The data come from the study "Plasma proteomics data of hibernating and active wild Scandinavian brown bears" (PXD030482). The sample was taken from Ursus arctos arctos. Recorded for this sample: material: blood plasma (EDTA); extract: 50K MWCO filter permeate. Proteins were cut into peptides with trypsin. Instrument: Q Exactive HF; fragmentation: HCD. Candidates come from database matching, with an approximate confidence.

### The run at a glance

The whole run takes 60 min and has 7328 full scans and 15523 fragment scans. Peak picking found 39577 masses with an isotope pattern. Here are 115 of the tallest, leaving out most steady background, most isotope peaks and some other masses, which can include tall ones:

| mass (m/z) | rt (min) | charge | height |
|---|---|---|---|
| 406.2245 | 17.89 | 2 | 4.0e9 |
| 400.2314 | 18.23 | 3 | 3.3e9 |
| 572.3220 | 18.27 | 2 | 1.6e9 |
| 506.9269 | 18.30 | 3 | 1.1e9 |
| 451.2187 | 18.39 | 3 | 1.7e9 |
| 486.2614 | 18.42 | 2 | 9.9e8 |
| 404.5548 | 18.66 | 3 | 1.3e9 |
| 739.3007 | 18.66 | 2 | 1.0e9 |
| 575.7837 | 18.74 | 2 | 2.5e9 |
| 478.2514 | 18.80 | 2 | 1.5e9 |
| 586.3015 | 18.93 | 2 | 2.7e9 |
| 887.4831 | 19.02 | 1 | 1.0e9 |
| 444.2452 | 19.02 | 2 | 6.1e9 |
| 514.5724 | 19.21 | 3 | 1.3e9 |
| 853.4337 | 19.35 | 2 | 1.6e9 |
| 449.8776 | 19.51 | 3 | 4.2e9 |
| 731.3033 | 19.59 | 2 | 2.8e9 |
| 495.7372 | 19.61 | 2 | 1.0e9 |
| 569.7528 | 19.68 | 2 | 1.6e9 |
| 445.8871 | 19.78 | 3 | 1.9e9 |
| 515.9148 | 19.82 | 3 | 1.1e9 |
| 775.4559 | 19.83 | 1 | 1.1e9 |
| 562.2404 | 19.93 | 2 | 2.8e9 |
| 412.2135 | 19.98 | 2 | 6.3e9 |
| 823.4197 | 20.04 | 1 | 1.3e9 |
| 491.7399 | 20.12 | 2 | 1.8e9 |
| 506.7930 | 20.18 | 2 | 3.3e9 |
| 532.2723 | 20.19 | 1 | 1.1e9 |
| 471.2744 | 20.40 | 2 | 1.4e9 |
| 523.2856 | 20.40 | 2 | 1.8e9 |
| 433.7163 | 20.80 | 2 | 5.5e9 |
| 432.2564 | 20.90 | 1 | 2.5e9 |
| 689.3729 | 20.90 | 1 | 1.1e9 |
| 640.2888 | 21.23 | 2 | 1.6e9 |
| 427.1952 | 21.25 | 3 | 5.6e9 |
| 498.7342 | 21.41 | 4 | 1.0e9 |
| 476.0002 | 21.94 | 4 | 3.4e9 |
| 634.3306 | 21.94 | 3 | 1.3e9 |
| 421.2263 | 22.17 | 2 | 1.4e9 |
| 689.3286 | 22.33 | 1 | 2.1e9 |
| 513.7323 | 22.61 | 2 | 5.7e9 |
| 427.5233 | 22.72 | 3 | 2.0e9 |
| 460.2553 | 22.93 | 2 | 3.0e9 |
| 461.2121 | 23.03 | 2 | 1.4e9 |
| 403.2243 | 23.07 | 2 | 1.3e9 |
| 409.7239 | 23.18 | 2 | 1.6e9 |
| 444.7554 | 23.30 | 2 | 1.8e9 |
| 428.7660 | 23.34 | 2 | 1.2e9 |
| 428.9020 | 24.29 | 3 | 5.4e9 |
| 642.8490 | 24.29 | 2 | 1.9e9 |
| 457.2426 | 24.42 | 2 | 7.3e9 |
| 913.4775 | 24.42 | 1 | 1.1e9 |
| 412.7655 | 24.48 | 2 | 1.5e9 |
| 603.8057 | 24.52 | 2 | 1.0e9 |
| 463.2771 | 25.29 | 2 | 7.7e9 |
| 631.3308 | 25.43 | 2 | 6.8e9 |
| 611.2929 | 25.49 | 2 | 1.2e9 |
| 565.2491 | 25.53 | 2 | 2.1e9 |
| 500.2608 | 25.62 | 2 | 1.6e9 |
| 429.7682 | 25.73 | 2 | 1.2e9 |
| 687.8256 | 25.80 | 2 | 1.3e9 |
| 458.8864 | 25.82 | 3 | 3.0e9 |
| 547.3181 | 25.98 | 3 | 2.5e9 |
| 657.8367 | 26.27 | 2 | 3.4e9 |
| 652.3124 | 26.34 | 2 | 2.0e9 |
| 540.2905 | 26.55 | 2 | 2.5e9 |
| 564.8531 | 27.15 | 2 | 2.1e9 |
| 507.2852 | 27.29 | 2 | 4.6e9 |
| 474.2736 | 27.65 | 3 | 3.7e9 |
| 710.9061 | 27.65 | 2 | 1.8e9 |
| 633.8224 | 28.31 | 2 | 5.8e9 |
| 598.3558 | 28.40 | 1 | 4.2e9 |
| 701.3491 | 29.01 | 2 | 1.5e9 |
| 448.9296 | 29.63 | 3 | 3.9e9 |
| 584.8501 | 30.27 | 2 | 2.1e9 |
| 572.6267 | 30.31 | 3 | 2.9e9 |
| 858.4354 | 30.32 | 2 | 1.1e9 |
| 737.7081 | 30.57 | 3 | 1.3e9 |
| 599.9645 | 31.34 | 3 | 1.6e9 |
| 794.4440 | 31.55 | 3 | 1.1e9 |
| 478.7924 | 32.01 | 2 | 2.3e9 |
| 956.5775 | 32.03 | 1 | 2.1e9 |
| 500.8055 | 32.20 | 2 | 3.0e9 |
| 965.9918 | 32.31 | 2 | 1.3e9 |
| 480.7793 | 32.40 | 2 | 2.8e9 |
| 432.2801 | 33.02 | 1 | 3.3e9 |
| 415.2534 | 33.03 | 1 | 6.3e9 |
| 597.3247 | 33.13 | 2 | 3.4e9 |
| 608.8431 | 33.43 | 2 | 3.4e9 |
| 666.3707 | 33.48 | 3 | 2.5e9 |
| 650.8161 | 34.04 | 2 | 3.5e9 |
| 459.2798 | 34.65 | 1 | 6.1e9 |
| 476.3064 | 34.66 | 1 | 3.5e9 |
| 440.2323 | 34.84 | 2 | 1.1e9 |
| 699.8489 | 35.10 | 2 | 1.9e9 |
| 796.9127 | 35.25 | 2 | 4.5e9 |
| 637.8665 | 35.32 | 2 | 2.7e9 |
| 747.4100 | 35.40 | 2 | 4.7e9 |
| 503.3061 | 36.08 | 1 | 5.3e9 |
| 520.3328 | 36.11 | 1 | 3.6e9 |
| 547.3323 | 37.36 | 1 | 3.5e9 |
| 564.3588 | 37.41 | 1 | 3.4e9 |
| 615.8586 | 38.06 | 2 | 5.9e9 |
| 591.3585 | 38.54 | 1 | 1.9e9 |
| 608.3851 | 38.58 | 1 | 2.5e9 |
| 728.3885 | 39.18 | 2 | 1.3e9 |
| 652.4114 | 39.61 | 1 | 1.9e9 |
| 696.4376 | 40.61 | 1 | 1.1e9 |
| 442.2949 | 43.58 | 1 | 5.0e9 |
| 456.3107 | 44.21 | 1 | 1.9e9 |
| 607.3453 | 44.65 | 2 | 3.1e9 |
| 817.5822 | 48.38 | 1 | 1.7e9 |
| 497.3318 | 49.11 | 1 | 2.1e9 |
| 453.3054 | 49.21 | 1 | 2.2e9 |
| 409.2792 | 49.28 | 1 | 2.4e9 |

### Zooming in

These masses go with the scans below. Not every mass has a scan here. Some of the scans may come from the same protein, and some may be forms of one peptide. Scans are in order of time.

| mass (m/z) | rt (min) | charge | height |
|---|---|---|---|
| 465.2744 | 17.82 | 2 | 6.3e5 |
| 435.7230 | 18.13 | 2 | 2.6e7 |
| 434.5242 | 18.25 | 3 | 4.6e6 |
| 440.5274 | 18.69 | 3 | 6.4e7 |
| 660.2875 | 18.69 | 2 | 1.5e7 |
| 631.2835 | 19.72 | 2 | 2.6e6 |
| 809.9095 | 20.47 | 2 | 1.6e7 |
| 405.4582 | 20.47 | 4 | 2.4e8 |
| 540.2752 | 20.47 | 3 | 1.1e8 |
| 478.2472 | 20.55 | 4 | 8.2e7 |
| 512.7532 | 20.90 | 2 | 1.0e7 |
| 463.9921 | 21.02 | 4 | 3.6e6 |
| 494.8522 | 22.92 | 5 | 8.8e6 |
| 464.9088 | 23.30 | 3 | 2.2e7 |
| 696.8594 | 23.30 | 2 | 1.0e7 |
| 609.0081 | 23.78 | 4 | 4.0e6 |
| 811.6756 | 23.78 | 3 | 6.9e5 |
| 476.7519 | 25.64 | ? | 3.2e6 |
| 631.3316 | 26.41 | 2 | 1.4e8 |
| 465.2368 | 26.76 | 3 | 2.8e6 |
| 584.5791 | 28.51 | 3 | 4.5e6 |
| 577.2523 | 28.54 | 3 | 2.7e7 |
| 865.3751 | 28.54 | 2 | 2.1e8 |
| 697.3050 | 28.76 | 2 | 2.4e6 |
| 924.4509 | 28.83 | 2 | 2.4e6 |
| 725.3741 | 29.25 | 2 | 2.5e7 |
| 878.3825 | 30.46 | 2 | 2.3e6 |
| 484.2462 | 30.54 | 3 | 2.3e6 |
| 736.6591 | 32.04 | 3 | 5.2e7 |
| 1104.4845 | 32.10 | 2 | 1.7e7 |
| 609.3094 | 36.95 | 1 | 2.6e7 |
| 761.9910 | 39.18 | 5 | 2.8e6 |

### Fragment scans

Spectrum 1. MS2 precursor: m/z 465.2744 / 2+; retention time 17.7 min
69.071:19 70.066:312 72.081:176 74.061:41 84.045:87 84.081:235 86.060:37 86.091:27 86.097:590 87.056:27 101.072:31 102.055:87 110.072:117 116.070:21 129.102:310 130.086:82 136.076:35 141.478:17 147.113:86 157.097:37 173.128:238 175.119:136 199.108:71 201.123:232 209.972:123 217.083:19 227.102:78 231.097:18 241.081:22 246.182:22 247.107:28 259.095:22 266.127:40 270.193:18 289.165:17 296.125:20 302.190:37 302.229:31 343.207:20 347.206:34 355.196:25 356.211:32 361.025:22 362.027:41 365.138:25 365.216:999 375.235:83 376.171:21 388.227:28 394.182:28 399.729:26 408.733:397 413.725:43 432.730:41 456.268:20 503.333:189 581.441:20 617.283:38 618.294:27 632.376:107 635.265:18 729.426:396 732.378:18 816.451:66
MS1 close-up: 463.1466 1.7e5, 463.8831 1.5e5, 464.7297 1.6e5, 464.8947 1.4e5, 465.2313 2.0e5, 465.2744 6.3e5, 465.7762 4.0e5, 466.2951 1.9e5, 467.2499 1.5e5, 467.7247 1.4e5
Candidates: {"ISPEKTVR": "99%"}
Source protein: Serotransferrin (TF, A0A452RUE7, Ursus americanus)
Fragment assignments: 70.07 is immonium P | 72.08 is immonium V | 74.06 is immonium T | 84.05 is immonium E-H2O | 84.08 is immonium K-NH3 | 86.10 is immonium L/I | 102.06 is immonium E | 173.13 is a2 | 175.12 is y1 | 199.11 is PE-CO internal | 201.12 is b2 | 227.10 is PE internal | 355.20 is PEK internal | 356.21 is y6-H2O++ | 365.22 is y6++ | 375.24 is y3 | 399.73 is y7-H2O++ | 408.73 is y7++ | 456.27 is prec-H2O++ | 503.33 is y4 | 632.38 is y5 | 729.43 is y6 | 816.45 is y7

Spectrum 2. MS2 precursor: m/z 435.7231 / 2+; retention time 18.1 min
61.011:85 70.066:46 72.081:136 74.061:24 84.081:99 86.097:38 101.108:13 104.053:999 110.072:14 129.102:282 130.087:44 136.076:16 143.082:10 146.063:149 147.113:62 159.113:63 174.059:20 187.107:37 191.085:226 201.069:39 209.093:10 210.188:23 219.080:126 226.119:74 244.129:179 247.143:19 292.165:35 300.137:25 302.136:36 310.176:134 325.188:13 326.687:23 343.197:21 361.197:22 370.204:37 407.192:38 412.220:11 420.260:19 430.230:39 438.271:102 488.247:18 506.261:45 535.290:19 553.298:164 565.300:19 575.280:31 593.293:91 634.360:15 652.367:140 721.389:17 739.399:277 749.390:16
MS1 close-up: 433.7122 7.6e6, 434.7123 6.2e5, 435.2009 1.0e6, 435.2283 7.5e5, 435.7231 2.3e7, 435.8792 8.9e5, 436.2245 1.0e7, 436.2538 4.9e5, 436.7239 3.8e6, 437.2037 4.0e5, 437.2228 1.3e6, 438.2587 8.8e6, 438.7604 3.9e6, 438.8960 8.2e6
Candidates: {"MSVDKYK": "99%"}
Source protein: Serotransferrin (TF, A0A452RUE7, Ursus americanus)
Fragment assignments: 72.08 is immonium V | 84.08 is immonium K-NH3 | 101.11 is immonium K | 104.05 is immonium M | 129.10 is y1-H2O | 130.09 is y1-NH3 | 136.08 is immonium Y | 147.11 is y1 | 159.11 is SV-CO internal | 187.11 is SV internal | 191.09 is a2 | 201.07 is b2-H2O | 219.08 is b2 | 244.13 is DK internal | 292.17 is y2-H2O | 300.14 is b3-H2O | 302.14 is SVD internal | 310.18 is y2 | 326.69 is y5++ | 343.20 is VDK internal | 361.20 is y6-H2O++ | 370.20 is y6++ | 407.19 is DKY internal | 420.26 is y3-H2O | 430.23 is SVDK internal | 438.27 is y3 | 506.26 is VDKY internal | 535.29 is y4-H2O | 553.30 is y4 | 634.36 is y5-H2O | 652.37 is y5 | 721.39 is y6-H2O | 739.40 is y6

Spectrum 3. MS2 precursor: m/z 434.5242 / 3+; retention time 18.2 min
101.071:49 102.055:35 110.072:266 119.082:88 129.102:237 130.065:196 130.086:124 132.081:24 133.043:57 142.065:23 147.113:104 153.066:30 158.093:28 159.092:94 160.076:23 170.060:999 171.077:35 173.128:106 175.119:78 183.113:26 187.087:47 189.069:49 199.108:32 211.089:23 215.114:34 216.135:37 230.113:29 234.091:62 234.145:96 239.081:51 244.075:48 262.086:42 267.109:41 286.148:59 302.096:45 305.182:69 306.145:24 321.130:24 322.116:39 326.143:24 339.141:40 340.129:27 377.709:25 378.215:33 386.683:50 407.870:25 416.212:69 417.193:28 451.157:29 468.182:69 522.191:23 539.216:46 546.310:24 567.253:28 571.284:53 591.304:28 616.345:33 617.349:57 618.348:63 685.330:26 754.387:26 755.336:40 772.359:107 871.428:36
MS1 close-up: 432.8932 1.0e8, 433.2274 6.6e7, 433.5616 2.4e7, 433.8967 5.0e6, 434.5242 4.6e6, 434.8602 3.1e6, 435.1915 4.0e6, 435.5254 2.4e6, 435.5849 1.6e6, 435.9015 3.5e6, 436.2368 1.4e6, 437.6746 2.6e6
Candidates: none found

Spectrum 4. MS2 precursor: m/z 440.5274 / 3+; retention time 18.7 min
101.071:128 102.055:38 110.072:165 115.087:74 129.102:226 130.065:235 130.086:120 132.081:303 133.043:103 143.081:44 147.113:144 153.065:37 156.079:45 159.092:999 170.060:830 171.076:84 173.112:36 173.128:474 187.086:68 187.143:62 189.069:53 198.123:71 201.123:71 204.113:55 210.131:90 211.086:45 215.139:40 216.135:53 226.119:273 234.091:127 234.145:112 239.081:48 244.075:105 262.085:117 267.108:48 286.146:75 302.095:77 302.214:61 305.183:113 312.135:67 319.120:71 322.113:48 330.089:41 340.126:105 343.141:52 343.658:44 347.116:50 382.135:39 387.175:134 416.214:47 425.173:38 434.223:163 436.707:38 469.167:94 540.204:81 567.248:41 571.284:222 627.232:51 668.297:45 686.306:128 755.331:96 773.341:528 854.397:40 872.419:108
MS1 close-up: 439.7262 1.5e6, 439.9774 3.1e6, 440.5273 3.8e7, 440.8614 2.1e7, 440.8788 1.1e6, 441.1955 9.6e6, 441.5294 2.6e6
Candidates: {"WC[Carbamidomethyl]TVSN[Deamidated]HEASK": "99%"}
Source protein: Serotransferrin (TF, A0A452RUE7, Ursus americanus)
Fragment assignments: 102.06 is immonium E | 110.07 is immonium H | 129.10 is y1-H2O | 130.09 is y1-NH3 | 133.04 is immonium C(cam) | 147.11 is y1 | 159.09 is immonium W | 173.13 is TV-CO internal | 201.12 is TV internal | 216.14 is y2-H2O | 234.09 is C[Carbamidomethyl]T-CO internal | 234.15 is y2 | 244.08 is C[Carbamidomethyl]T-H2O internal | 262.09 is C[Carbamidomethyl]T internal | 267.11 is HE internal | 286.15 is y5++ | 305.18 is y3 | 319.12 is a2 | 322.11 is SN[Deamidated]H-H2O internal | 340.13 is SN[Deamidated]H internal | 343.66 is y6++ | 347.12 is b2 | 382.14 is N[Deamidated]HE internal | 387.18 is y7++ | 416.21 is y4-H2O | 434.22 is y4 | 436.71 is y8++ | 469.17 is SN[Deamidated]HE internal | 567.25 is y10++ | 571.28 is y5 | 668.30 is y6-H2O | 686.31 is y6 | 755.33 is y7-H2O | 773.34 is y7 | 854.40 is y8-H2O | 872.42 is y8

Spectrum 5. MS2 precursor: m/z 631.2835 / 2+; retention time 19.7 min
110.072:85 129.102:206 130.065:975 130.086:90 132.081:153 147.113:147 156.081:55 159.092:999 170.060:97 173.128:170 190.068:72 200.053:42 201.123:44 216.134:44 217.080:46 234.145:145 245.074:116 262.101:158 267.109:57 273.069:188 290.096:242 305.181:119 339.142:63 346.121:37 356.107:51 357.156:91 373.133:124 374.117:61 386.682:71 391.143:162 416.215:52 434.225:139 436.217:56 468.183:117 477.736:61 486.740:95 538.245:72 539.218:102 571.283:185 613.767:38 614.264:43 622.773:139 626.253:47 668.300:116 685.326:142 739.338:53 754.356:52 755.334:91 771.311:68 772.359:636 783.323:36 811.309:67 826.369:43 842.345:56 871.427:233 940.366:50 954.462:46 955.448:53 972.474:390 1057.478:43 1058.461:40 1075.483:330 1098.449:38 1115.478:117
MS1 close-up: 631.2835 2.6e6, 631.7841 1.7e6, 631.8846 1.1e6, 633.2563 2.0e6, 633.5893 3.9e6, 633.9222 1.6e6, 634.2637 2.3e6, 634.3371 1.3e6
Relative to scan 4, the neutral mass is about 58.01 Da lighter. The peaks in common include that scan's y1, y2, y3, y4 and y5. Moved by the same mass, divided by the ion's charge: that scan's y10++ to 538.25.
Candidates: {"WCTVSNHEASK": "99%"}
Source protein: Serotransferrin (TF, A0A452RUE7, Ursus americanus)
Fragment assignments: 110.07 is immonium H | 129.10 is y1-H2O | 130.09 is y1-NH3 | 147.11 is y1 | 159.09 is immonium W | 173.13 is TV-CO internal | 201.12 is TV internal | 216.13 is y2-H2O | 234.15 is y2 | 262.10 is a2 | 267.11 is HE internal | 290.10 is b2 | 305.18 is y3 | 339.14 is SNH internal | 373.13 is b3-H2O | 386.68 is y7++ | 391.14 is b3 | 416.22 is y4-H2O | 434.23 is y4 | 436.22 is y8++ | 468.18 is SNHE internal | 477.74 is y9-H2O++ | 486.74 is y9++ | 538.25 is y10++ | 571.28 is y5 | 622.77 is prec-NH3++ | 668.30 is y6-NH3 | 685.33 is y6 | 755.33 is y7-NH3 | 772.36 is y7 | 871.43 is y8 | 940.37 is b8-NH3 | 954.46 is y9-H2O | 955.45 is y9-NH3 | 972.47 is y9 | 1057.48 is y10-H2O | 1058.46 is y10-NH3 | 1075.48 is y10

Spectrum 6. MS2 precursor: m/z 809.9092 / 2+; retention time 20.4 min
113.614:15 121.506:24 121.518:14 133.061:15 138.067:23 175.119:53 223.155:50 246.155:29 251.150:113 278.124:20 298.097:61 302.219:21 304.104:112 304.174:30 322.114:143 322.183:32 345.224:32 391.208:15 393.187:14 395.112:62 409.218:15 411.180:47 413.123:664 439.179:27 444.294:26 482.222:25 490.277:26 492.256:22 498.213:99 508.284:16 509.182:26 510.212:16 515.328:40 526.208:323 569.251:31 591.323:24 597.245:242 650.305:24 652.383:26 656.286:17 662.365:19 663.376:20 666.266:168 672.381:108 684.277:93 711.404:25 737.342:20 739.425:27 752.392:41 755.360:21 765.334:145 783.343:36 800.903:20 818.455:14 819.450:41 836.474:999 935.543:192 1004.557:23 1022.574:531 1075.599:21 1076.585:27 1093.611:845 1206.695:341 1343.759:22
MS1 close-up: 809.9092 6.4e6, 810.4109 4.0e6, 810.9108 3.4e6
Candidates: {"DC[Carbamidomethyl]HLASVPSHAVVAR": "99%"}
Source protein: Serotransferrin (TF, A0A452RUE7, Ursus americanus)
Fragment assignments: 175.12 is y1 | 223.16 is HL-CO internal | 246.16 is y2 | 251.15 is HL internal | 298.10 is C[Carbamidomethyl]H internal | 345.22 is y3 | 393.19 is PSHA internal | 395.11 is b3-H2O | 409.22 is HLAS internal | 411.18 is C[Carbamidomethyl]HL internal | 413.12 is b3 | 444.29 is y4 | 482.22 is C[Carbamidomethyl]HLA internal | 492.26 is PSHAV internal | 498.21 is a4 | 515.33 is y5 | 526.21 is b4 | 569.25 is a5 | 591.32 is PSHAVV internal | 597.25 is b5 | 652.38 is y6 | 656.29 is a6 | 663.38 is y13-H2O++ | 666.27 is b6-H2O | 672.38 is y13++ | 684.28 is b6 | 739.43 is y7 | 752.39 is y14++ | 765.33 is b7-H2O | 783.34 is b7 | 800.90 is prec-H2O++ | 818.46 is y8-H2O | 819.45 is y8-NH3 | 836.47 is y8 | 935.54 is y9 | 1004.56 is y10-H2O | 1022.57 is y10 | 1075.60 is y11-H2O | 1076.59 is y11-NH3 | 1093.61 is y11 | 1206.70 is y12 | 1343.76 is y13

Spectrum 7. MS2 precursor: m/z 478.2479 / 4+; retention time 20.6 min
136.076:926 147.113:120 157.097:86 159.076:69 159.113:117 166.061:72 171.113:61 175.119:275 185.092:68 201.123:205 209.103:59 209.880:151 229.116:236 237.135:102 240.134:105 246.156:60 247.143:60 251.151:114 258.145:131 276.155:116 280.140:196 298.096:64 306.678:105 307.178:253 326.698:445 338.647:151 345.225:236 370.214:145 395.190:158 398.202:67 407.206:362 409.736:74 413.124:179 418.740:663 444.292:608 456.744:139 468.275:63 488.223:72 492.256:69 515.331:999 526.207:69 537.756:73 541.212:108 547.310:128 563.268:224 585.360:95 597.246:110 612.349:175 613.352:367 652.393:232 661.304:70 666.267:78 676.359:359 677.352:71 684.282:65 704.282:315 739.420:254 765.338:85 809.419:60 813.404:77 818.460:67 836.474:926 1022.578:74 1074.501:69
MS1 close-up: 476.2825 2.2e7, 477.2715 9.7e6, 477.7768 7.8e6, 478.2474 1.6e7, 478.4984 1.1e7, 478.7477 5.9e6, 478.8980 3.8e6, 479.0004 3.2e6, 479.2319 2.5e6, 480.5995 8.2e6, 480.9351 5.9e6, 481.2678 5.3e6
Against scan 6, the neutral mass is about 291.16 Da heavier. Recurring here: scan 6's y2, y3, y4, y5, y6, y7, y8 and y10. Moved by the same mass: scan 6's b3 to 704.28 (b5 here), b7 to 1074.50 (b9 here).
Candidates: {"YKDC[Carbamidomethyl]HLASVPSHAVVAR": "99%"}
Source protein: Serotransferrin (TF, A0A452RUE7, Ursus americanus)
Fragment assignments: 136.08 is immonium Y | 157.10 is PS-CO internal | 159.08 is AS internal | 171.11 is AV internal | 175.12 is y1 | 185.09 is PS internal | 209.10 is HA internal | 240.13 is ASV-H2O internal | 246.16 is y2 | 247.14 is y7+++ | 251.15 is HL internal | 258.15 is ASV internal | 298.10 is C[Carbamidomethyl]H internal | 326.70 is y6++ | 345.23 is y3 | 370.21 is y7++ | 409.74 is y8-H2O++ | 413.12 is DC[Carbamidomethyl]H internal | 418.74 is y8++ | 444.29 is y4 | 468.28 is y9++ | 488.22 is b8++ | 492.26 is PSHAV internal | 515.33 is y5 | 526.21 is DC[Carbamidomethyl]HL internal | 537.76 is b9++ | 547.31 is y11++ | 652.39 is y6 | 704.28 is b5 | 739.42 is y7 | 818.46 is y8-H2O | 836.47 is y8 | 1022.58 is y10 | 1074.50 is b9

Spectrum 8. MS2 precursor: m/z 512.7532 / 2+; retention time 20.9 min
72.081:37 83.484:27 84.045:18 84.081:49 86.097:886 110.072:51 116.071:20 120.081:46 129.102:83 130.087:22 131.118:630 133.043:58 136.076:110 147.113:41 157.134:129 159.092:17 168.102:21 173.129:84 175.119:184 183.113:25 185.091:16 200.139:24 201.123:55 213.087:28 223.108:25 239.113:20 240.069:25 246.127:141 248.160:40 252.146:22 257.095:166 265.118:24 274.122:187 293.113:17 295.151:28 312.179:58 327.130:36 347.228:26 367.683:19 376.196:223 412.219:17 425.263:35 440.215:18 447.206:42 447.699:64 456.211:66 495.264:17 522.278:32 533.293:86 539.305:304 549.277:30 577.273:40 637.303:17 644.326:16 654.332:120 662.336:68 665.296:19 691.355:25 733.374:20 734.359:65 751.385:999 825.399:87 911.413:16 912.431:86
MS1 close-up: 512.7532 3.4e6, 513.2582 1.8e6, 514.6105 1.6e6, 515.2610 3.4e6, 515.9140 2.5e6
Candidates: {"LC[Carbamidomethyl]PDNLHR": "99%"}
Source protein: Serotransferrin (TF, A0A452RUE7, Ursus americanus)
Fragment assignments: 86.10 is immonium L/I | 110.07 is immonium H | 133.04 is immonium C(cam) | 175.12 is y1 | 185.09 is PD-CO internal | 213.09 is PD internal | 246.13 is a2 | 274.12 is b2 | 295.15 is y2-NH3 | 312.18 is y2 | 327.13 is PDN internal | 367.68 is y6-NH3++ | 376.20 is y6++ | 425.26 is y3 | 440.22 is PDNL internal | 447.21 is y7-H2O++ | 447.70 is y7-NH3++ | 456.21 is y7++ | 522.28 is y4-NH3 | 539.31 is y4 | 577.27 is PDNLH internal | 637.30 is y5-NH3 | 654.33 is y5 | 733.37 is y6-H2O | 734.36 is y6-NH3 | 751.39 is y6 | 911.41 is y7

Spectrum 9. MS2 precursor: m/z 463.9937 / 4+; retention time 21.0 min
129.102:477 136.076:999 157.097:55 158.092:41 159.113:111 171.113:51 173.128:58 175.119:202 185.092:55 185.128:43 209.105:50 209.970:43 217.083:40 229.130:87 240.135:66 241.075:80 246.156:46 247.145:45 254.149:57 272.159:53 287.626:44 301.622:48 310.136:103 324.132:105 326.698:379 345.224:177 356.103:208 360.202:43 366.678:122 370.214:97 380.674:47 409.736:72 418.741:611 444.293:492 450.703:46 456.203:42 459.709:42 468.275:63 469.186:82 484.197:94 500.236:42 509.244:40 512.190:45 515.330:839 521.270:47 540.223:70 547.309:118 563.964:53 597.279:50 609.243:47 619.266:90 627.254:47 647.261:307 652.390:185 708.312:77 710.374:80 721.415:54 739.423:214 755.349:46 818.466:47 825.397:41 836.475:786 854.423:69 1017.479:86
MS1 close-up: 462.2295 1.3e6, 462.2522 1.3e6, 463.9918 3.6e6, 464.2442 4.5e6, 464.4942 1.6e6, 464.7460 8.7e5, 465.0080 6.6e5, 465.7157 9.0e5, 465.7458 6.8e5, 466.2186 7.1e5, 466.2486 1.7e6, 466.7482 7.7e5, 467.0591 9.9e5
Relative to scan 7, the neutral mass is about 57.02 Da lighter. Shared peaks include scan 7's y6++, y7, y7++, y7+++, y8, y8++, y9++ and y11++. Moved by the same mass, divided by the ion's charge: that scan's b5 to 647.26, b8++ to 459.71, b9 to 1017.48, b9++ to 509.24.
Candidates: {"YKDCHLASVPSHAVVAR": "99%"}
Source protein: Serotransferrin (TF, A0A452RUE7, Ursus americanus)
Fragment assignments: 136.08 is immonium Y | 157.10 is PS-CO internal | 158.09 is y1-NH3 | 171.11 is AV internal | 175.12 is y1 | 185.09 is PS internal | 185.13 is LA internal | 209.11 is HA internal | 229.13 is y2-NH3 | 241.08 is CH internal | 246.16 is y2 | 247.15 is y7+++ | 254.15 is LAS-H2O internal | 272.16 is LAS internal | 324.13 is b5++ | 326.70 is y6++ | 345.22 is y3 | 356.10 is DCH internal | 370.21 is y7++ | 380.67 is b6++ | 409.74 is y8-H2O++ | 418.74 is y8++ | 444.29 is y4 | 450.70 is b8-H2O++ | 459.71 is b8++ | 468.28 is y9++ | 469.19 is DCHL internal | 484.20 is KDCH internal | 500.24 is b9-H2O++ | 509.24 is b9++ | 515.33 is y5 | 521.27 is y15+++ | 547.31 is y11++ | 563.96 is y16+++ | 619.27 is a5 | 647.26 is b5 | 652.39 is y6 | 721.42 is y7-H2O | 739.42 is y7 | 818.47 is y8-H2O | 836.48 is y8 | 1017.48 is b9

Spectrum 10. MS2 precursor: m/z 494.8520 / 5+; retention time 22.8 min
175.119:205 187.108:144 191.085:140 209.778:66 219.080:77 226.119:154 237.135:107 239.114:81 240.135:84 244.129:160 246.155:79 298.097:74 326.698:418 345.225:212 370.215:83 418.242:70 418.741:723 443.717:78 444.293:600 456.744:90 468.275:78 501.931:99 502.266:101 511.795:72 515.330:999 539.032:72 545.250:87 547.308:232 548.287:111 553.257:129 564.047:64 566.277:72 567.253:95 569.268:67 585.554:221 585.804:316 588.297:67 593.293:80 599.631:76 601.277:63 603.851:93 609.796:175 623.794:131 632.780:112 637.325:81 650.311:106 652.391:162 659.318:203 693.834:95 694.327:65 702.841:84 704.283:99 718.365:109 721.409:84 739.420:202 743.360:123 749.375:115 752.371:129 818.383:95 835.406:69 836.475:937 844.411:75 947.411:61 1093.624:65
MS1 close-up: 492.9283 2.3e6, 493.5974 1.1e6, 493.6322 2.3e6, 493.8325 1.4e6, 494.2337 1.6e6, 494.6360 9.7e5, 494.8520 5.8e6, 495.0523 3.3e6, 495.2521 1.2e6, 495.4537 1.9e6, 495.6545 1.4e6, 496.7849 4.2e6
Against scan 7, this peptide measures about 560.26 Da heavier. The peaks in common include that scan's y6, y6++, y7, y7++, y8, y8++, y9++ and y11++.
Candidates: {"MSVDKYKDC[Carbamidomethyl]HLASVPSHAVVAR": "99%"}
Source protein: Serotransferrin (TF, A0A452RUE7, Ursus americanus)
Fragment assignments: 175.12 is y1 | 187.11 is SV internal | 191.09 is a2 | 219.08 is b2 | 244.13 is DK internal | 246.16 is y2 | 298.10 is C[Carbamidomethyl]H internal | 326.70 is y6++ | 345.23 is y3 | 370.22 is y7++ | 418.74 is y8++ | 444.29 is y4 | 468.28 is y9++ | 501.93 is y14+++ | 502.27 is y14+++ isotope | 511.80 is y10++ | 515.33 is y5 | 547.31 is y11++ | 603.85 is y12++ | 632.78 is b10++ | 637.33 is y17+++ | 652.39 is y6 | 718.37 is y19+++ | 721.41 is y7-H2O | 739.42 is y7 | 835.41 is b7-NH3 | 836.48 is y8 | 1093.62 is y11

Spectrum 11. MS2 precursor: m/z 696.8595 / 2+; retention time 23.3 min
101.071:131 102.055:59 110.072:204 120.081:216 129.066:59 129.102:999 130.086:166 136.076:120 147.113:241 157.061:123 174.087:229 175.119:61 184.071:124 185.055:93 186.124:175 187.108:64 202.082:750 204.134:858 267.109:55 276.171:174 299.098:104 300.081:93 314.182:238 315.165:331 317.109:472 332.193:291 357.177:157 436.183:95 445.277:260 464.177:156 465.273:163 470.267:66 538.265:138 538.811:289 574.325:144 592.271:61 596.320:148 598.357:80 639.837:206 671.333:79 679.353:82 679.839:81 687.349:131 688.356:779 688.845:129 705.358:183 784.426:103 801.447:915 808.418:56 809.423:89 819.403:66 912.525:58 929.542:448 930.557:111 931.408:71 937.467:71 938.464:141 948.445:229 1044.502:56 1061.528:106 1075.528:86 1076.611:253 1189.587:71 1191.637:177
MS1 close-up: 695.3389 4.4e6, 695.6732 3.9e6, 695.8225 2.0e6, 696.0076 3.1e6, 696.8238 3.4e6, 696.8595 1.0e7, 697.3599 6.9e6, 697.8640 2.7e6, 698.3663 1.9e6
Candidates: {"NSDFKLNELQGK": "99%"}
Source protein: Serotransferrin (TF, A0A452RUE7, Ursus americanus)
Fragment assignments: 101.07 is immonium Q | 102.06 is immonium E | 120.08 is immonium F | 129.10 is y1-H2O | 130.09 is y1-NH3 | 147.11 is y1 | 174.09 is a2 | 184.07 is b2-H2O | 185.06 is b2-NH3 | 186.12 is y2-H2O | 187.11 is y2-NH3 | 202.08 is b2 | 204.13 is y2 | 276.17 is FK internal | 299.10 is b3-H2O | 300.08 is b3-NH3 | 314.18 is y3-H2O | 315.17 is y3-NH3 | 317.11 is b3 | 332.19 is y3 | 357.18 is LNE internal | 436.18 is a4 | 445.28 is y4 | 464.18 is b4 | 465.27 is y8++ | 538.81 is y9++ | 574.33 is y5 | 592.27 is b5 | 596.32 is y10++ | 639.84 is y11++ | 671.33 is y6-NH3 | 687.35 is b6-H2O | 688.36 is y6 | 705.36 is b6 | 784.43 is y7-NH3 | 801.45 is y7 | 819.40 is b7 | 929.54 is y8 | 931.41 is b8-NH3 | 948.45 is b8 | 1044.50 is b9-NH3 | 1061.53 is b9 | 1076.61 is y9 | 1189.59 is b10 | 1191.64 is y10

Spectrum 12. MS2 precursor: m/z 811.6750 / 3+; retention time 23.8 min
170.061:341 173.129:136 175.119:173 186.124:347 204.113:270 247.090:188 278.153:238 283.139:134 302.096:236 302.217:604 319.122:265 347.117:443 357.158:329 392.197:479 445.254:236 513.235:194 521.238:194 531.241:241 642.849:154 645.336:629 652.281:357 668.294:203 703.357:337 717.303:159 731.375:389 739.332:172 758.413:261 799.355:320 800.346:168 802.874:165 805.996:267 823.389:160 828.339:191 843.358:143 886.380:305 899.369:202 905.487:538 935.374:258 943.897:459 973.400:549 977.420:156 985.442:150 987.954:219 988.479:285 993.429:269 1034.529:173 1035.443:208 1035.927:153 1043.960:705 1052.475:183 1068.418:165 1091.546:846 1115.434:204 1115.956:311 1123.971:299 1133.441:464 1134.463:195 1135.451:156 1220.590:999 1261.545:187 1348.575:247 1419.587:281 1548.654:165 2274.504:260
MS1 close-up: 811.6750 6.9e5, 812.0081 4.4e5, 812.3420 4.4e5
Compared with scan 4, the neutral mass is about 1113.44 Da heavier. Recurring here: that scan's b2. Shifted by that mass, divided by the ion's charge: scan 4's y7++ to 943.90 (y16++ here), y8++ to 993.43 (y17++ here), y10++ to 1123.97 (y19++ here).
Candidates: {"WC[Carbamidomethyl]TVSNHEASKC[Carbamidomethyl]SSFMENMK": "99%"}
Source protein: Serotransferrin (TF, A0A452RUE7, Ursus americanus)
Fragment assignments: 278.15 is y2 | 319.12 is a2 | 347.12 is b2 | 392.20 is y3 | 521.24 is y4 | 652.28 is y5 | 799.36 is y6 | 806.00 is prec-NH3+++ | 843.36 is y14++ | 886.38 is y7 | 935.37 is y16-NH3++ | 943.90 is y16++ | 973.40 is y8 | 993.43 is y17++ | 1035.44 is y18-NH3++ | 1043.96 is y18++ | 1068.42 is b9-NH3 | 1115.43 is y9-H2O | 1123.97 is y19++ | 1133.44 is y9 | 1135.45 is b19-NH3++ | 1261.55 is y10 | 1348.58 is y11 | 1419.59 is y12 | 1548.65 is y13

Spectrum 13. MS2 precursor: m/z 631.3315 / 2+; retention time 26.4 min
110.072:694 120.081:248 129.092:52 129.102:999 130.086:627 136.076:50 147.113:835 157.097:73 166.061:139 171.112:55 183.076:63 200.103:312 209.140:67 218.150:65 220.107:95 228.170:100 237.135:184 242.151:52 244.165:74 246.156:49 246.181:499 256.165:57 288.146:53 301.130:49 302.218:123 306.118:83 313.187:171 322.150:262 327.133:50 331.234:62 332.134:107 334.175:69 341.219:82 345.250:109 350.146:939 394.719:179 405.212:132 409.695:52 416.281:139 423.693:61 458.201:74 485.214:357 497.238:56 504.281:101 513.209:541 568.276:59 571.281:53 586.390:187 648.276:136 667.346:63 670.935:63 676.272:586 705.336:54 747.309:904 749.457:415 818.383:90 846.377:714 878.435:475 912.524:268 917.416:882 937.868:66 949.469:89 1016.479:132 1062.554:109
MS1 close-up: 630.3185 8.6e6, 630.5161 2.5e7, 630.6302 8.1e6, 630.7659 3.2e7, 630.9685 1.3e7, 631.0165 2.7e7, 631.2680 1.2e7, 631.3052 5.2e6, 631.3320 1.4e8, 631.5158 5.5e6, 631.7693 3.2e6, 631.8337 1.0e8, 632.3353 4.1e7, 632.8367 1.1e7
Candidates: {"[Gln->pyro-Glu]-QTHYYAVAVVK": "99%"}
Source protein: Serotransferrin (TF, A0A452RUE7, Ursus americanus)
Fragment assignments: 110.07 is immonium H | 129.10 is y1-H2O | 130.09 is y1-NH3 | 136.08 is immonium Y | 147.11 is y1 | 171.11 is AV internal | 228.17 is y2-H2O | 242.15 is AVA internal | 246.18 is y2 | 301.13 is HY internal | 322.15 is a3 | 327.13 is YY internal | 332.13 is b3-H2O | 334.18 is YAV internal | 341.22 is AVAV internal | 345.25 is y3 | 350.15 is b3 | 405.21 is YAVA internal | 423.69 is b7++ | 485.21 is a4 | 497.24 is YYAV internal | 513.21 is b4 | 586.39 is y6 | 648.28 is a5 | 676.27 is b5 | 747.31 is b6 | 749.46 is y7 | 818.38 is a7 | 846.38 is b7 | 912.52 is y8 | 917.42 is b8 | 1016.48 is b9
Probable second peptide in the scan: AQLAPYSDQLR, charge 2, m/z 631.33; its peaks: 200.10 is b2 | 313.19 is b3 | 878.44 is y7 | 949.47 is y8 | 1062.55 is y9

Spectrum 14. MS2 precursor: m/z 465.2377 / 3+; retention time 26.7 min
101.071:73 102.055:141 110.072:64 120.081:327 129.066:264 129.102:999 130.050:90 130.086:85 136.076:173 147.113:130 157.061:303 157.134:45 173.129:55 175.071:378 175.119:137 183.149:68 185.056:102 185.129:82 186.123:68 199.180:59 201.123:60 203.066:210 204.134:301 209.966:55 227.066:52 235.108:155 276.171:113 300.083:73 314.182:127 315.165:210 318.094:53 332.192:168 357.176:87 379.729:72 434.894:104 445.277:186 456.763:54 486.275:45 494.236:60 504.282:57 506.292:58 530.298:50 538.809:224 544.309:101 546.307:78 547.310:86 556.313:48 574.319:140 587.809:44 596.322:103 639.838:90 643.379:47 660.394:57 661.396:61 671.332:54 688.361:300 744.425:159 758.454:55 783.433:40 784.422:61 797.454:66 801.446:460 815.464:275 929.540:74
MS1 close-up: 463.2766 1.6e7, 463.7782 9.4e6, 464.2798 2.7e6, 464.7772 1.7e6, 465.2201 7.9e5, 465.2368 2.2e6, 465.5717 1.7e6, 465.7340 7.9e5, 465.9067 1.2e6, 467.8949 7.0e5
Relative to scan 11, the neutral mass is about 0.99 Da heavier. Recurring here: scan 11's y4, y5, y6, y7, y8, y9++, y10++ and y11++. Moved by the same mass: that scan's b2 to 203.07, b3 to 318.09.
Candidates: {"N[Deamidated]SDFKLNELQGK": "99%"}
Source protein: Serotransferrin (TF, A0A452RUE7, Ursus americanus)
Fragment assignments: 101.07 is immonium Q | 102.06 is immonium E | 120.08 is immonium F | 129.10 is y1-H2O | 130.09 is y1-NH3 | 147.11 is y1 | 175.07 is a2 | 185.06 is b2-H2O | 186.12 is y2-H2O | 203.07 is b2 | 204.13 is y2 | 276.17 is FK internal | 300.08 is b3-H2O | 314.18 is y3-H2O | 315.17 is y3-NH3 | 318.09 is b3 | 332.19 is y3 | 357.18 is LNE internal | 445.28 is y4 | 456.76 is y8-NH3++ | 504.28 is DFKL internal | 530.30 is y9-NH3++ | 538.81 is y9++ | 556.31 is y5-H2O | 574.32 is y5 | 587.81 is y10-NH3++ | 596.32 is y10++ | 639.84 is y11++ | 671.33 is y6-NH3 | 688.36 is y6 | 783.43 is y7-H2O | 784.42 is y7-NH3 | 801.45 is y7 | 929.54 is y8

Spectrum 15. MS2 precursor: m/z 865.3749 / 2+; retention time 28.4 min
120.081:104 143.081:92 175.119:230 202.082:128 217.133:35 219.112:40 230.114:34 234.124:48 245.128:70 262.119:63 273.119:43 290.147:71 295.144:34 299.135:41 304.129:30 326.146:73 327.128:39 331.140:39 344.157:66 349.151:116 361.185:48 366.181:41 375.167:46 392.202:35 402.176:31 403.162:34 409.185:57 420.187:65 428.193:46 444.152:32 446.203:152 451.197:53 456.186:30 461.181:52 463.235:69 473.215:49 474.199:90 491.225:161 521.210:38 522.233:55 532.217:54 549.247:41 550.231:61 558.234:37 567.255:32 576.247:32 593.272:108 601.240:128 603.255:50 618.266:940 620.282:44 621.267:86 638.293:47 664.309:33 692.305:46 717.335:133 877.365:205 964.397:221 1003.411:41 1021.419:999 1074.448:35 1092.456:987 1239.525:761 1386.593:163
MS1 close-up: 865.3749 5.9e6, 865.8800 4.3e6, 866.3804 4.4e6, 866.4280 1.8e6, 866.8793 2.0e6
Candidates: {"AASNFFAGSC[Carbamidomethyl]VPC[Carbamidomethyl]ADR": "99%"}
Source protein: Serotransferrin (TF, A0A452RUE7, Ursus americanus)
Fragment assignments: 120.08 is immonium F | 143.08 is b2 | 175.12 is y1 | 202.08 is SN internal | 219.11 is FA internal | 230.11 is b3 | 234.12 is NF-CO internal | 262.12 is NF internal | 273.12 is y2-NH3 | 290.15 is y2 | 295.14 is FF internal | 326.15 is b4-H2O | 327.13 is b4-NH3 | 331.14 is SNF-H2O internal | 344.16 is b4 | 349.15 is SNF internal | 361.19 is y3 | 366.18 is FFA internal | 409.19 is NFF internal | 420.19 is ASNF internal | 428.19 is VPC[Carbamidomethyl]A internal | 444.15 is PC[Carbamidomethyl]AD internal | 473.22 is b5-H2O | 474.20 is b5-NH3 | 491.23 is b5 | 521.21 is y4 | 601.24 is y5-NH3 | 618.27 is y5 | 620.28 is b6-H2O | 621.27 is b6-NH3 | 638.29 is b6 | 692.31 is b7-NH3 | 717.34 is y6 | 877.37 is y7 | 964.40 is y8 | 1003.41 is y9-H2O | 1021.42 is y9 | 1074.45 is y10-H2O | 1092.46 is y10 | 1239.53 is y11 | 1386.59 is y12

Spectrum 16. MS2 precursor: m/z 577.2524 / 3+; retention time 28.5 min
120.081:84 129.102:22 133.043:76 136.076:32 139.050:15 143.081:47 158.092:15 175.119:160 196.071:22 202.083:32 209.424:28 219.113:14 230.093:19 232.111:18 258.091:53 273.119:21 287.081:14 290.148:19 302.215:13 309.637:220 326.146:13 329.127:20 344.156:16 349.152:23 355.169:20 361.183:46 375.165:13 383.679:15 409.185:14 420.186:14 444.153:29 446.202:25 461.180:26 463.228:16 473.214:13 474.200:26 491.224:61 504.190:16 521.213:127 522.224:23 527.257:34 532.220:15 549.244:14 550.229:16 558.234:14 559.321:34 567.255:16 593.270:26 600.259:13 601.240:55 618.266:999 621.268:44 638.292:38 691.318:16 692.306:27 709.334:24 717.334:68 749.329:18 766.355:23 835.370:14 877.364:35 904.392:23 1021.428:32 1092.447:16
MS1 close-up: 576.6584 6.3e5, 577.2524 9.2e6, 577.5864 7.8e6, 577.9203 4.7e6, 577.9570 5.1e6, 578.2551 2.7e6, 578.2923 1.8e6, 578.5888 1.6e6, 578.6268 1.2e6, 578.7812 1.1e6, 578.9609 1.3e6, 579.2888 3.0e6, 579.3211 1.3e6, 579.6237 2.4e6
The same neutral mass as scan 15, at another charge and at about the same time. Shared peaks include scan 15's y2, y3, y4, y5, y6, y7, y9 and y10.
Candidates: {"AASNFFAGSC[Carbamidomethyl]VPC[Carbamidomethyl]ADR": "99%"}
Source protein: Serotransferrin (TF, A0A452RUE7, Ursus americanus)
Fragment assignments: 120.08 is immonium F | 133.04 is immonium C(cam) | 143.08 is b2 | 158.09 is y1-NH3 | 175.12 is y1 | 202.08 is SN internal | 219.11 is FA internal | 230.09 is PC[Carbamidomethyl]-CO internal | 258.09 is PC[Carbamidomethyl] internal | 273.12 is y2-NH3 | 290.15 is y2 | 309.64 is y5++ | 326.15 is b4-H2O | 329.13 is PC[Carbamidomethyl]A internal | 344.16 is b4 | 349.15 is SNF internal | 361.18 is y3 | 409.19 is NFF internal | 420.19 is ASNF internal | 444.15 is PC[Carbamidomethyl]AD internal | 463.23 is a5 | 473.21 is b5-H2O | 474.20 is b5-NH3 | 491.22 is b5 | 504.19 is y4-NH3 | 521.21 is y4 | 600.26 is y5-H2O | 601.24 is y5-NH3 | 618.27 is y5 | 621.27 is b6-NH3 | 638.29 is b6 | 691.32 is b7-H2O | 692.31 is b7-NH3 | 709.33 is b7 | 717.33 is y6 | 749.33 is b8-NH3 | 766.36 is b8 | 835.37 is b9-H2O | 877.36 is y7 | 1021.43 is y9 | 1092.45 is y10

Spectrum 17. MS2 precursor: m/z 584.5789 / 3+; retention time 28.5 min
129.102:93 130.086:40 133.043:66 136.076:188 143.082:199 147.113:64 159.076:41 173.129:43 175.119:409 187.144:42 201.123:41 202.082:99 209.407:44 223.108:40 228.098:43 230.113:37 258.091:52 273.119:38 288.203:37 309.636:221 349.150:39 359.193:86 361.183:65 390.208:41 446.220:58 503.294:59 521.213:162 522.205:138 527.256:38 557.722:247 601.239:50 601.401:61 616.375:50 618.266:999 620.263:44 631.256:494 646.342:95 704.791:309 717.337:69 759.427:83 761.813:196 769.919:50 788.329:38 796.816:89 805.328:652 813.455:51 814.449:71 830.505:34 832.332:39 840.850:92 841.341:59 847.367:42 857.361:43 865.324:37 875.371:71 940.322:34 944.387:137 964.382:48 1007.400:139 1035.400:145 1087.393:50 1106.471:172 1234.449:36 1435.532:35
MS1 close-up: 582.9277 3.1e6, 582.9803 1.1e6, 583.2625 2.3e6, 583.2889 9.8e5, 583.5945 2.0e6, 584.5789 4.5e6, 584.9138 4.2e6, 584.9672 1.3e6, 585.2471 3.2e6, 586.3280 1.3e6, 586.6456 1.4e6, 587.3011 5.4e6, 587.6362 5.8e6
Candidates: unknown

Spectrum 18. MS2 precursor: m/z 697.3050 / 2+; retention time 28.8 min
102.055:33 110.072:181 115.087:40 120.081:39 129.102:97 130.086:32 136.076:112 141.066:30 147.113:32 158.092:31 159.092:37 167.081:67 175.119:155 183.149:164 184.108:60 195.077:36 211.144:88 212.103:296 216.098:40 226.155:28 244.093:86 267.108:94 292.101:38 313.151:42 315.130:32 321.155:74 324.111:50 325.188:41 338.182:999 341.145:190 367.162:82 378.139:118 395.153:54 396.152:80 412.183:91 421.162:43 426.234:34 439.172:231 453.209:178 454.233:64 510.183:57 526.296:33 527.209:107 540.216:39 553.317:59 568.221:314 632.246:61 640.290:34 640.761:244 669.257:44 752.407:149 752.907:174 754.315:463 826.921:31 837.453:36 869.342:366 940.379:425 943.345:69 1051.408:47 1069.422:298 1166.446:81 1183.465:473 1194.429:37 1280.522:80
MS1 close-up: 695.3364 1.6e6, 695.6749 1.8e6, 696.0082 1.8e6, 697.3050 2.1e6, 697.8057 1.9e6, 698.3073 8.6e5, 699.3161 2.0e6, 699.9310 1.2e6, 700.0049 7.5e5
Candidates: {"LPNEADWDDYR": "99%"}
Source protein: Serotransferrin (TF, A0A452RUE7, Ursus americanus)
Fragment assignments: 102.06 is immonium E | 136.08 is immonium Y | 158.09 is y1-NH3 | 159.09 is immonium W | 175.12 is y1 | 183.15 is a2 | 184.11 is PN-CO internal | 211.14 is b2 | 212.10 is PN internal | 216.10 is NE-CO internal | 244.09 is NE internal | 315.13 is NEA internal | 321.16 is y2-NH3 | 325.19 is b3 | 338.18 is y2 | 341.15 is PNE internal | 412.18 is PNEA internal | 426.23 is a4 | 453.21 is y3 | 454.23 is b4 | 527.21 is PNEAD internal | 632.25 is y10-NH3++ | 640.29 is b6 | 640.76 is y10++ | 754.32 is y5 | 869.34 is y6 | 940.38 is y7 | 1051.41 is y8-H2O | 1069.42 is y8 | 1166.45 is y9-NH3 | 1183.47 is y9 | 1280.52 is y10

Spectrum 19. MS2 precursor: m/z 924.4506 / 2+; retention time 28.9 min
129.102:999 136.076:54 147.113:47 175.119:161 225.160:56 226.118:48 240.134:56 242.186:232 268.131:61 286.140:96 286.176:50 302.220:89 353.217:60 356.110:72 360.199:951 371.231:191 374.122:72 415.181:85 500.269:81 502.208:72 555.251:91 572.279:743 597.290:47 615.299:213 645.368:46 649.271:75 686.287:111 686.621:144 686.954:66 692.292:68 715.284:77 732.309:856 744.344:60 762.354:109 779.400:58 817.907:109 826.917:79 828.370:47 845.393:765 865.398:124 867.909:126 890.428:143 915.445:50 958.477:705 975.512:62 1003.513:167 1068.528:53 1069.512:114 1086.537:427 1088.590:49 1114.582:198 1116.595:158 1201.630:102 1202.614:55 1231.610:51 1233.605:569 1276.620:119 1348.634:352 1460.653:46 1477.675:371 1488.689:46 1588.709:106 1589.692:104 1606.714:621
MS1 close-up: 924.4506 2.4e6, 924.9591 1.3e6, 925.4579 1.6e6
Candidates: {"LKEEDFQLLC[Carbamidomethyl]PDGQR": "99%"}
Source protein: a variant or close relative of Serotransferrin (TF, A0A452RUE7, Ursus americanus)
Fragment assignments: 175.12 is y1 | 225.16 is b2-NH3 | 242.19 is b2 | 353.22 is b3-H2O | 356.11 is EED-H2O internal | 360.20 is y3 | 371.23 is b3 | 374.12 is EED internal | 500.27 is b4 | 555.25 is y5-NH3 | 572.28 is y5 | 597.29 is b5-H2O | 615.30 is b5 | 715.28 is y6-NH3 | 732.31 is y6 | 828.37 is y7-NH3 | 845.39 is y7 | 867.91 is y14++ | 890.43 is b7 | 915.45 is prec-H2O++ | 958.48 is y8 | 975.51 is a8 | 1003.51 is b8 | 1068.53 is y9-H2O | 1069.51 is y9-NH3 | 1086.54 is y9 | 1116.60 is b9 | 1233.61 is y10 | 1276.62 is b10 | 1348.63 is y11 | 1460.65 is y12-NH3 | 1477.68 is y12 | 1588.71 is y13-H2O | 1589.69 is y13-NH3 | 1606.71 is y13

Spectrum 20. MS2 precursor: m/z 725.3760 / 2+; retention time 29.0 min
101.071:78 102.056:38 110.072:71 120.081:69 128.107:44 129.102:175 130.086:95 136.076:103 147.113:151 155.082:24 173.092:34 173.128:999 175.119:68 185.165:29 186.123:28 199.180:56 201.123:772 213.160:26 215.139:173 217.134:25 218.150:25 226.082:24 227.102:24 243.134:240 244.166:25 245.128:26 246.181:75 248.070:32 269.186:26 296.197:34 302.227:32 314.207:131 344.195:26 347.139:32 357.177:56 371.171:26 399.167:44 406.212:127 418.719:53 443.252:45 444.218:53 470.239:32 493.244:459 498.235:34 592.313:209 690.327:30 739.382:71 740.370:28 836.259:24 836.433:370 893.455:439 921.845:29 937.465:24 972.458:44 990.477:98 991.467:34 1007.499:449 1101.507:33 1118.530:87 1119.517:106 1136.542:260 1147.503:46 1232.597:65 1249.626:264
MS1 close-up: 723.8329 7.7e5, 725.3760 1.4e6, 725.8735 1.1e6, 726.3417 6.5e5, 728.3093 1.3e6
Candidates: {"TVLENGPFVSC[Carbamidomethyl]VK": "99%"}
Source protein: Serotransferrin (TF, A0A452RUE7, Ursus americanus)
Fragment assignments: 102.06 is immonium E | 120.08 is immonium F | 129.10 is y1-H2O | 130.09 is y1-NH3 | 147.11 is y1 | 155.08 is GP internal | 173.13 is a2 | 185.17 is VL-CO internal | 201.12 is b2 | 213.16 is VL internal | 215.14 is LE-CO internal | 217.13 is PF-CO internal | 243.13 is LE internal | 245.13 is PF internal | 246.18 is y2 | 248.07 is SC[Carbamidomethyl] internal | 296.20 is b3-H2O | 314.21 is b3 | 344.20 is PFV internal | 347.14 is VSC[Carbamidomethyl] internal | 357.18 is LEN internal | 406.21 is y3 | 418.72 is y7++ | 443.25 is b4 | 493.24 is y4 | 592.31 is y5 | 690.33 is PFVSC[Carbamidomethyl]V internal | 739.38 is y6 | 836.43 is y7 | 893.46 is y8 | 990.48 is y9-NH3 | 1007.50 is y9 | 1118.53 is y10-H2O | 1119.52 is y10-NH3 | 1136.54 is y10 | 1232.60 is y11-NH3 | 1249.63 is y11

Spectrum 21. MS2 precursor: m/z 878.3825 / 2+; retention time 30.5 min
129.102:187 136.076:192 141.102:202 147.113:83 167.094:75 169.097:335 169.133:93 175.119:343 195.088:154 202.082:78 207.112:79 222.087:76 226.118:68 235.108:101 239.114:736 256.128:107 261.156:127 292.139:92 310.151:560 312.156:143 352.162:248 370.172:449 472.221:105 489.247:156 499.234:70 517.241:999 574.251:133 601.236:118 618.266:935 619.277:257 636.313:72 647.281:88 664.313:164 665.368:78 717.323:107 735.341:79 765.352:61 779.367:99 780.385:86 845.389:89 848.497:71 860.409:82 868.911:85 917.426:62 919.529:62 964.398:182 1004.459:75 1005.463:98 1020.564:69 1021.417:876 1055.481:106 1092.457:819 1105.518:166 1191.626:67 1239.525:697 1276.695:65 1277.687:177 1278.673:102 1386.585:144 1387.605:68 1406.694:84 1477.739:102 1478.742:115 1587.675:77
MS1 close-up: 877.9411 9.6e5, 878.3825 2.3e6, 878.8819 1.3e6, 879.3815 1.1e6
Relative to scan 16, the neutral mass is about 26.02 Da heavier. Recurring here: that scan's y1, y5, y9 and y10. Shifted by that mass: scan 16's b2 to 169.10, b4 to 370.17, b5 to 517.24, b6 to 664.31, b7 to 735.34.
Candidates: {"[Delta:H(2)C(2)]-AASNFFAGSC[Carbamidomethyl]VPC[Carbamidomethyl]ADR": "85%"}
Source protein: Serotransferrin (TF, A0A452RUE7, Ursus americanus)
Fragment assignments: 141.10 is a2 | 169.10 is b2 | 175.12 is y1 | 202.08 is SN internal | 256.13 is b3 | 352.16 is b4-H2O | 370.17 is b4 | 489.25 is a5 | 499.23 is b5-H2O | 517.24 is b5 | 601.24 is y5-NH3 | 618.27 is y5 | 636.31 is a6 | 647.28 is b6-NH3 | 664.31 is b6 | 735.34 is b7 | 964.40 is y8 | 1021.42 is y9 | 1092.46 is y10 | 1239.53 is y11 | 1386.59 is y12 | 1587.68 is y14

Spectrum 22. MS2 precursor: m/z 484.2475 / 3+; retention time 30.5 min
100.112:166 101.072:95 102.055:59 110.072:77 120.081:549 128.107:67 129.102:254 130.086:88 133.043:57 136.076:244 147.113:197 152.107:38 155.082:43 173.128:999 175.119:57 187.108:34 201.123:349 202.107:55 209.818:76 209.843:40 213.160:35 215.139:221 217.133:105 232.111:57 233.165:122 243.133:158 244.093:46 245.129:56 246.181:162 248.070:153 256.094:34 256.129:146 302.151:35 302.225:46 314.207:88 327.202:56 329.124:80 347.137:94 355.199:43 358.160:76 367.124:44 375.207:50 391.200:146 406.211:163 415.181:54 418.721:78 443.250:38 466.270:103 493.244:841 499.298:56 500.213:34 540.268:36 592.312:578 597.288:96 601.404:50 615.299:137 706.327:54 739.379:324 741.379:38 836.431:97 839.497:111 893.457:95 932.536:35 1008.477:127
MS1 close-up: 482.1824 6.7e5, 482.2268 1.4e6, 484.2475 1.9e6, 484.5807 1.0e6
Compared with scan 20, this peptide measures about 0.98 Da heavier. The peaks in common include scan 20's y2, y3, y4, y5, y6, y7, y7++ and y8. Moved by the same mass: that scan's y9 to 1008.48.
Candidates: {"TVLEN[Deamidated]GPFVSC[Carbamidomethyl]VK": "99%"}
Source protein: Serotransferrin (TF, A0A452RUE7, Ursus americanus)
Fragment assignments: 102.06 is immonium E | 120.08 is immonium F | 129.10 is y1-H2O | 130.09 is y1-NH3 | 133.04 is immonium C(cam) | 147.11 is y1 | 155.08 is GP internal | 173.13 is a2 | 187.11 is VS internal | 201.12 is b2 | 213.16 is VL internal | 215.14 is LE-CO internal | 217.13 is PF-CO internal | 243.13 is LE internal | 245.13 is PF internal | 246.18 is y2 | 248.07 is SC[Carbamidomethyl] internal | 302.15 is GPF internal | 314.21 is b3 | 347.14 is VSC[Carbamidomethyl] internal | 358.16 is LEN[Deamidated] internal | 406.21 is y3 | 415.18 is LEN[Deamidated]G internal | 418.72 is y7++ | 443.25 is b4 | 493.24 is y4 | 540.27 is b5-H2O | 592.31 is y5 | 597.29 is b6-H2O | 615.30 is b6 | 739.38 is y6 | 836.43 is y7 | 893.46 is y8 | 1008.48 is y9

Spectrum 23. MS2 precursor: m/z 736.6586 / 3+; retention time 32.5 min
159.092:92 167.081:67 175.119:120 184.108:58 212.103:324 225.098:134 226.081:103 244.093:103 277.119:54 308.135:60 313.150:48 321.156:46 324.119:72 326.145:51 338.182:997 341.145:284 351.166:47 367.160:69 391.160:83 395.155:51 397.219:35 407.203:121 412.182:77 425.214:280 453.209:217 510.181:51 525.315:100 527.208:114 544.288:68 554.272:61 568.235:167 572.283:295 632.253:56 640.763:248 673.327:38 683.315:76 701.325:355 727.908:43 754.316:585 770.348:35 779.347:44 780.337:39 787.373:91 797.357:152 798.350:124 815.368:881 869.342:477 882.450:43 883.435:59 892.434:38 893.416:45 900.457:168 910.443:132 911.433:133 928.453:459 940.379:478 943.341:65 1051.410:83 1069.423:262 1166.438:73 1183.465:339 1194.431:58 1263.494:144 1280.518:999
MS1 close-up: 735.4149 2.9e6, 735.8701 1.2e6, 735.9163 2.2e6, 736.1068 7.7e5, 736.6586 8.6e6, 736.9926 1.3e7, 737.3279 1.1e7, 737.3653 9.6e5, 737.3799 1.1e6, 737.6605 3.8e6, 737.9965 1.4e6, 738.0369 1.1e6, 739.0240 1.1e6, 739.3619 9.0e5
Against scan 18, this peptide measures about 814.36 Da heavier. Shared peaks include that scan's y3, y5, y6, y7, y8, y9, y10 and y10++.
Candidates: {"HSTVFENLPNEADWDDYR": "99%"}
Source protein: Serotransferrin (TF, A0A452RUE7, Ursus americanus)
Fragment assignments: 159.09 is immonium W | 175.12 is y1 | 184.11 is PN-CO internal | 212.10 is PN internal | 225.10 is b2 | 226.08 is EN-H2O internal | 244.09 is EN internal | 277.12 is FE internal | 308.14 is b3-H2O | 321.16 is y2-NH3 | 326.15 is b3 | 338.18 is y2 | 341.15 is PNE internal | 351.17 is b6++ | 391.16 is FEN internal | 397.22 is a4 | 407.20 is b4-H2O | 412.18 is PNEA internal | 425.21 is b4 | 453.21 is y3 | 527.21 is PNEAD internal | 544.29 is a5 | 554.27 is b5-H2O | 568.24 is y4 | 572.28 is b5 | 632.25 is y10-NH3++ | 640.76 is y10++ | 673.33 is a6 | 683.32 is b6-H2O | 701.33 is b6 | 754.32 is y5 | 787.37 is a7 | 797.36 is b7-H2O | 815.37 is b7 | 869.34 is y6 | 900.46 is a8 | 910.44 is b8-H2O | 911.43 is b8-NH3 | 928.45 is b8 | 940.38 is y7 | 1051.41 is y8-H2O | 1069.42 is y8 | 1166.44 is y9-NH3 | 1183.47 is y9 | 1263.49 is y10-NH3 | 1280.52 is y10

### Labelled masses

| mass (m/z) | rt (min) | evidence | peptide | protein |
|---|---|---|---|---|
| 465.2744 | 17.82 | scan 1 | ISPEKTVR | Serotransferrin (A0A452RUE7) |
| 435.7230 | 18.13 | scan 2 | MSVDKYK | Serotransferrin (A0A452RUE7) |
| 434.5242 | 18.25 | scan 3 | not assigned | - |
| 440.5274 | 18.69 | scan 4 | WC[Carbamidomethyl]TVSN[Deamidated]HEASK | Serotransferrin (A0A452RUE7) |
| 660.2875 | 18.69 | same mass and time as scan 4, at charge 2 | WC[Carbamidomethyl]TVSN[Deamidated]HEASK | Serotransferrin (A0A452RUE7) |
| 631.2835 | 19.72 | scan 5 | WCTVSNHEASK | Serotransferrin (A0A452RUE7) |
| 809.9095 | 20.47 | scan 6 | DC[Carbamidomethyl]HLASVPSHAVVAR | Serotransferrin (A0A452RUE7) |
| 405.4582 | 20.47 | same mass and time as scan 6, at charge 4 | DC[Carbamidomethyl]HLASVPSHAVVAR | Serotransferrin (A0A452RUE7) |
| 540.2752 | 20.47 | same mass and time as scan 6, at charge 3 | DC[Carbamidomethyl]HLASVPSHAVVAR | Serotransferrin (A0A452RUE7) |
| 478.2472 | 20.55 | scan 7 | YKDC[Carbamidomethyl]HLASVPSHAVVAR | Serotransferrin (A0A452RUE7) |
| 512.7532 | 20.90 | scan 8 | LC[Carbamidomethyl]PDNLHR | Serotransferrin (A0A452RUE7) |
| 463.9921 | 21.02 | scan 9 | YKDCHLASVPSHAVVAR | Serotransferrin (A0A452RUE7) |
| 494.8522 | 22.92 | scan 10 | MSVDKYKDC[Carbamidomethyl]HLASVPSHAVVAR | Serotransferrin (A0A452RUE7) |
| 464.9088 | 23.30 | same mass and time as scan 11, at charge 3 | NSDFKLNELQGK | Serotransferrin (A0A452RUE7) |
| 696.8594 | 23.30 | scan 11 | NSDFKLNELQGK | Serotransferrin (A0A452RUE7) |
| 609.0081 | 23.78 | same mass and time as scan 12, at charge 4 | WC[Carbamidomethyl]TVSNHEASKC[Carbamidomethyl]SSFMENMK | Serotransferrin (A0A452RUE7) |
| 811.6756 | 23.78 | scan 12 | WC[Carbamidomethyl]TVSNHEASKC[Carbamidomethyl]SSFMENMK | Serotransferrin (A0A452RUE7) |
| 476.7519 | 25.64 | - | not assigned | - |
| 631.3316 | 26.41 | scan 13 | [Gln->pyro-Glu]-QTHYYAVAVVK | Serotransferrin (A0A452RUE7) |
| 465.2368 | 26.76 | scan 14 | N[Deamidated]SDFKLNELQGK | Serotransferrin (A0A452RUE7) |
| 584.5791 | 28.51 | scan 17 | not assigned | - |
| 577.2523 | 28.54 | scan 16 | AASNFFAGSC[Carbamidomethyl]VPC[Carbamidomethyl]ADR | Serotransferrin (A0A452RUE7) |
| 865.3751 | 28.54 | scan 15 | AASNFFAGSC[Carbamidomethyl]VPC[Carbamidomethyl]ADR | Serotransferrin (A0A452RUE7) |
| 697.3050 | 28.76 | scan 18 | LPNEADWDDYR | Serotransferrin (A0A452RUE7) |
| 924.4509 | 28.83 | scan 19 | LKEEDFQLLC[Carbamidomethyl]PDGQR | a variant or close relative of Serotransferrin (A0A452RUE7) |
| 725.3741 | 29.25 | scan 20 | TVLENGPFVSC[Carbamidomethyl]VK | Serotransferrin (A0A452RUE7) |
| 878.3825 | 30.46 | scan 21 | [Delta:H(2)C(2)]-AASNFFAGSC[Carbamidomethyl]VPC[Carbamidomethyl]ADR | Serotransferrin (A0A452RUE7) |
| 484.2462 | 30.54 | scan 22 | TVLEN[Deamidated]GPFVSC[Carbamidomethyl]VK | Serotransferrin (A0A452RUE7) |
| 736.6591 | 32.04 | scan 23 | HSTVFENLPNEADWDDYR | Serotransferrin (A0A452RUE7) |
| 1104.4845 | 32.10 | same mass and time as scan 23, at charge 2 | HSTVFENLPNEADWDDYR | Serotransferrin (A0A452RUE7) |
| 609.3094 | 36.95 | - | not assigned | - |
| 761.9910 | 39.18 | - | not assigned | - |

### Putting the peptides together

- Scans 1, 2, 4, 5, 6, 7, 8, 9, 10, 11, 12, 13, 14, 15, 16, 18, 19, 20, 21, 22 and 23: 15 peptides of Serotransferrin (TF, A0A452RUE7, Ursus americanus) or of its close relatives.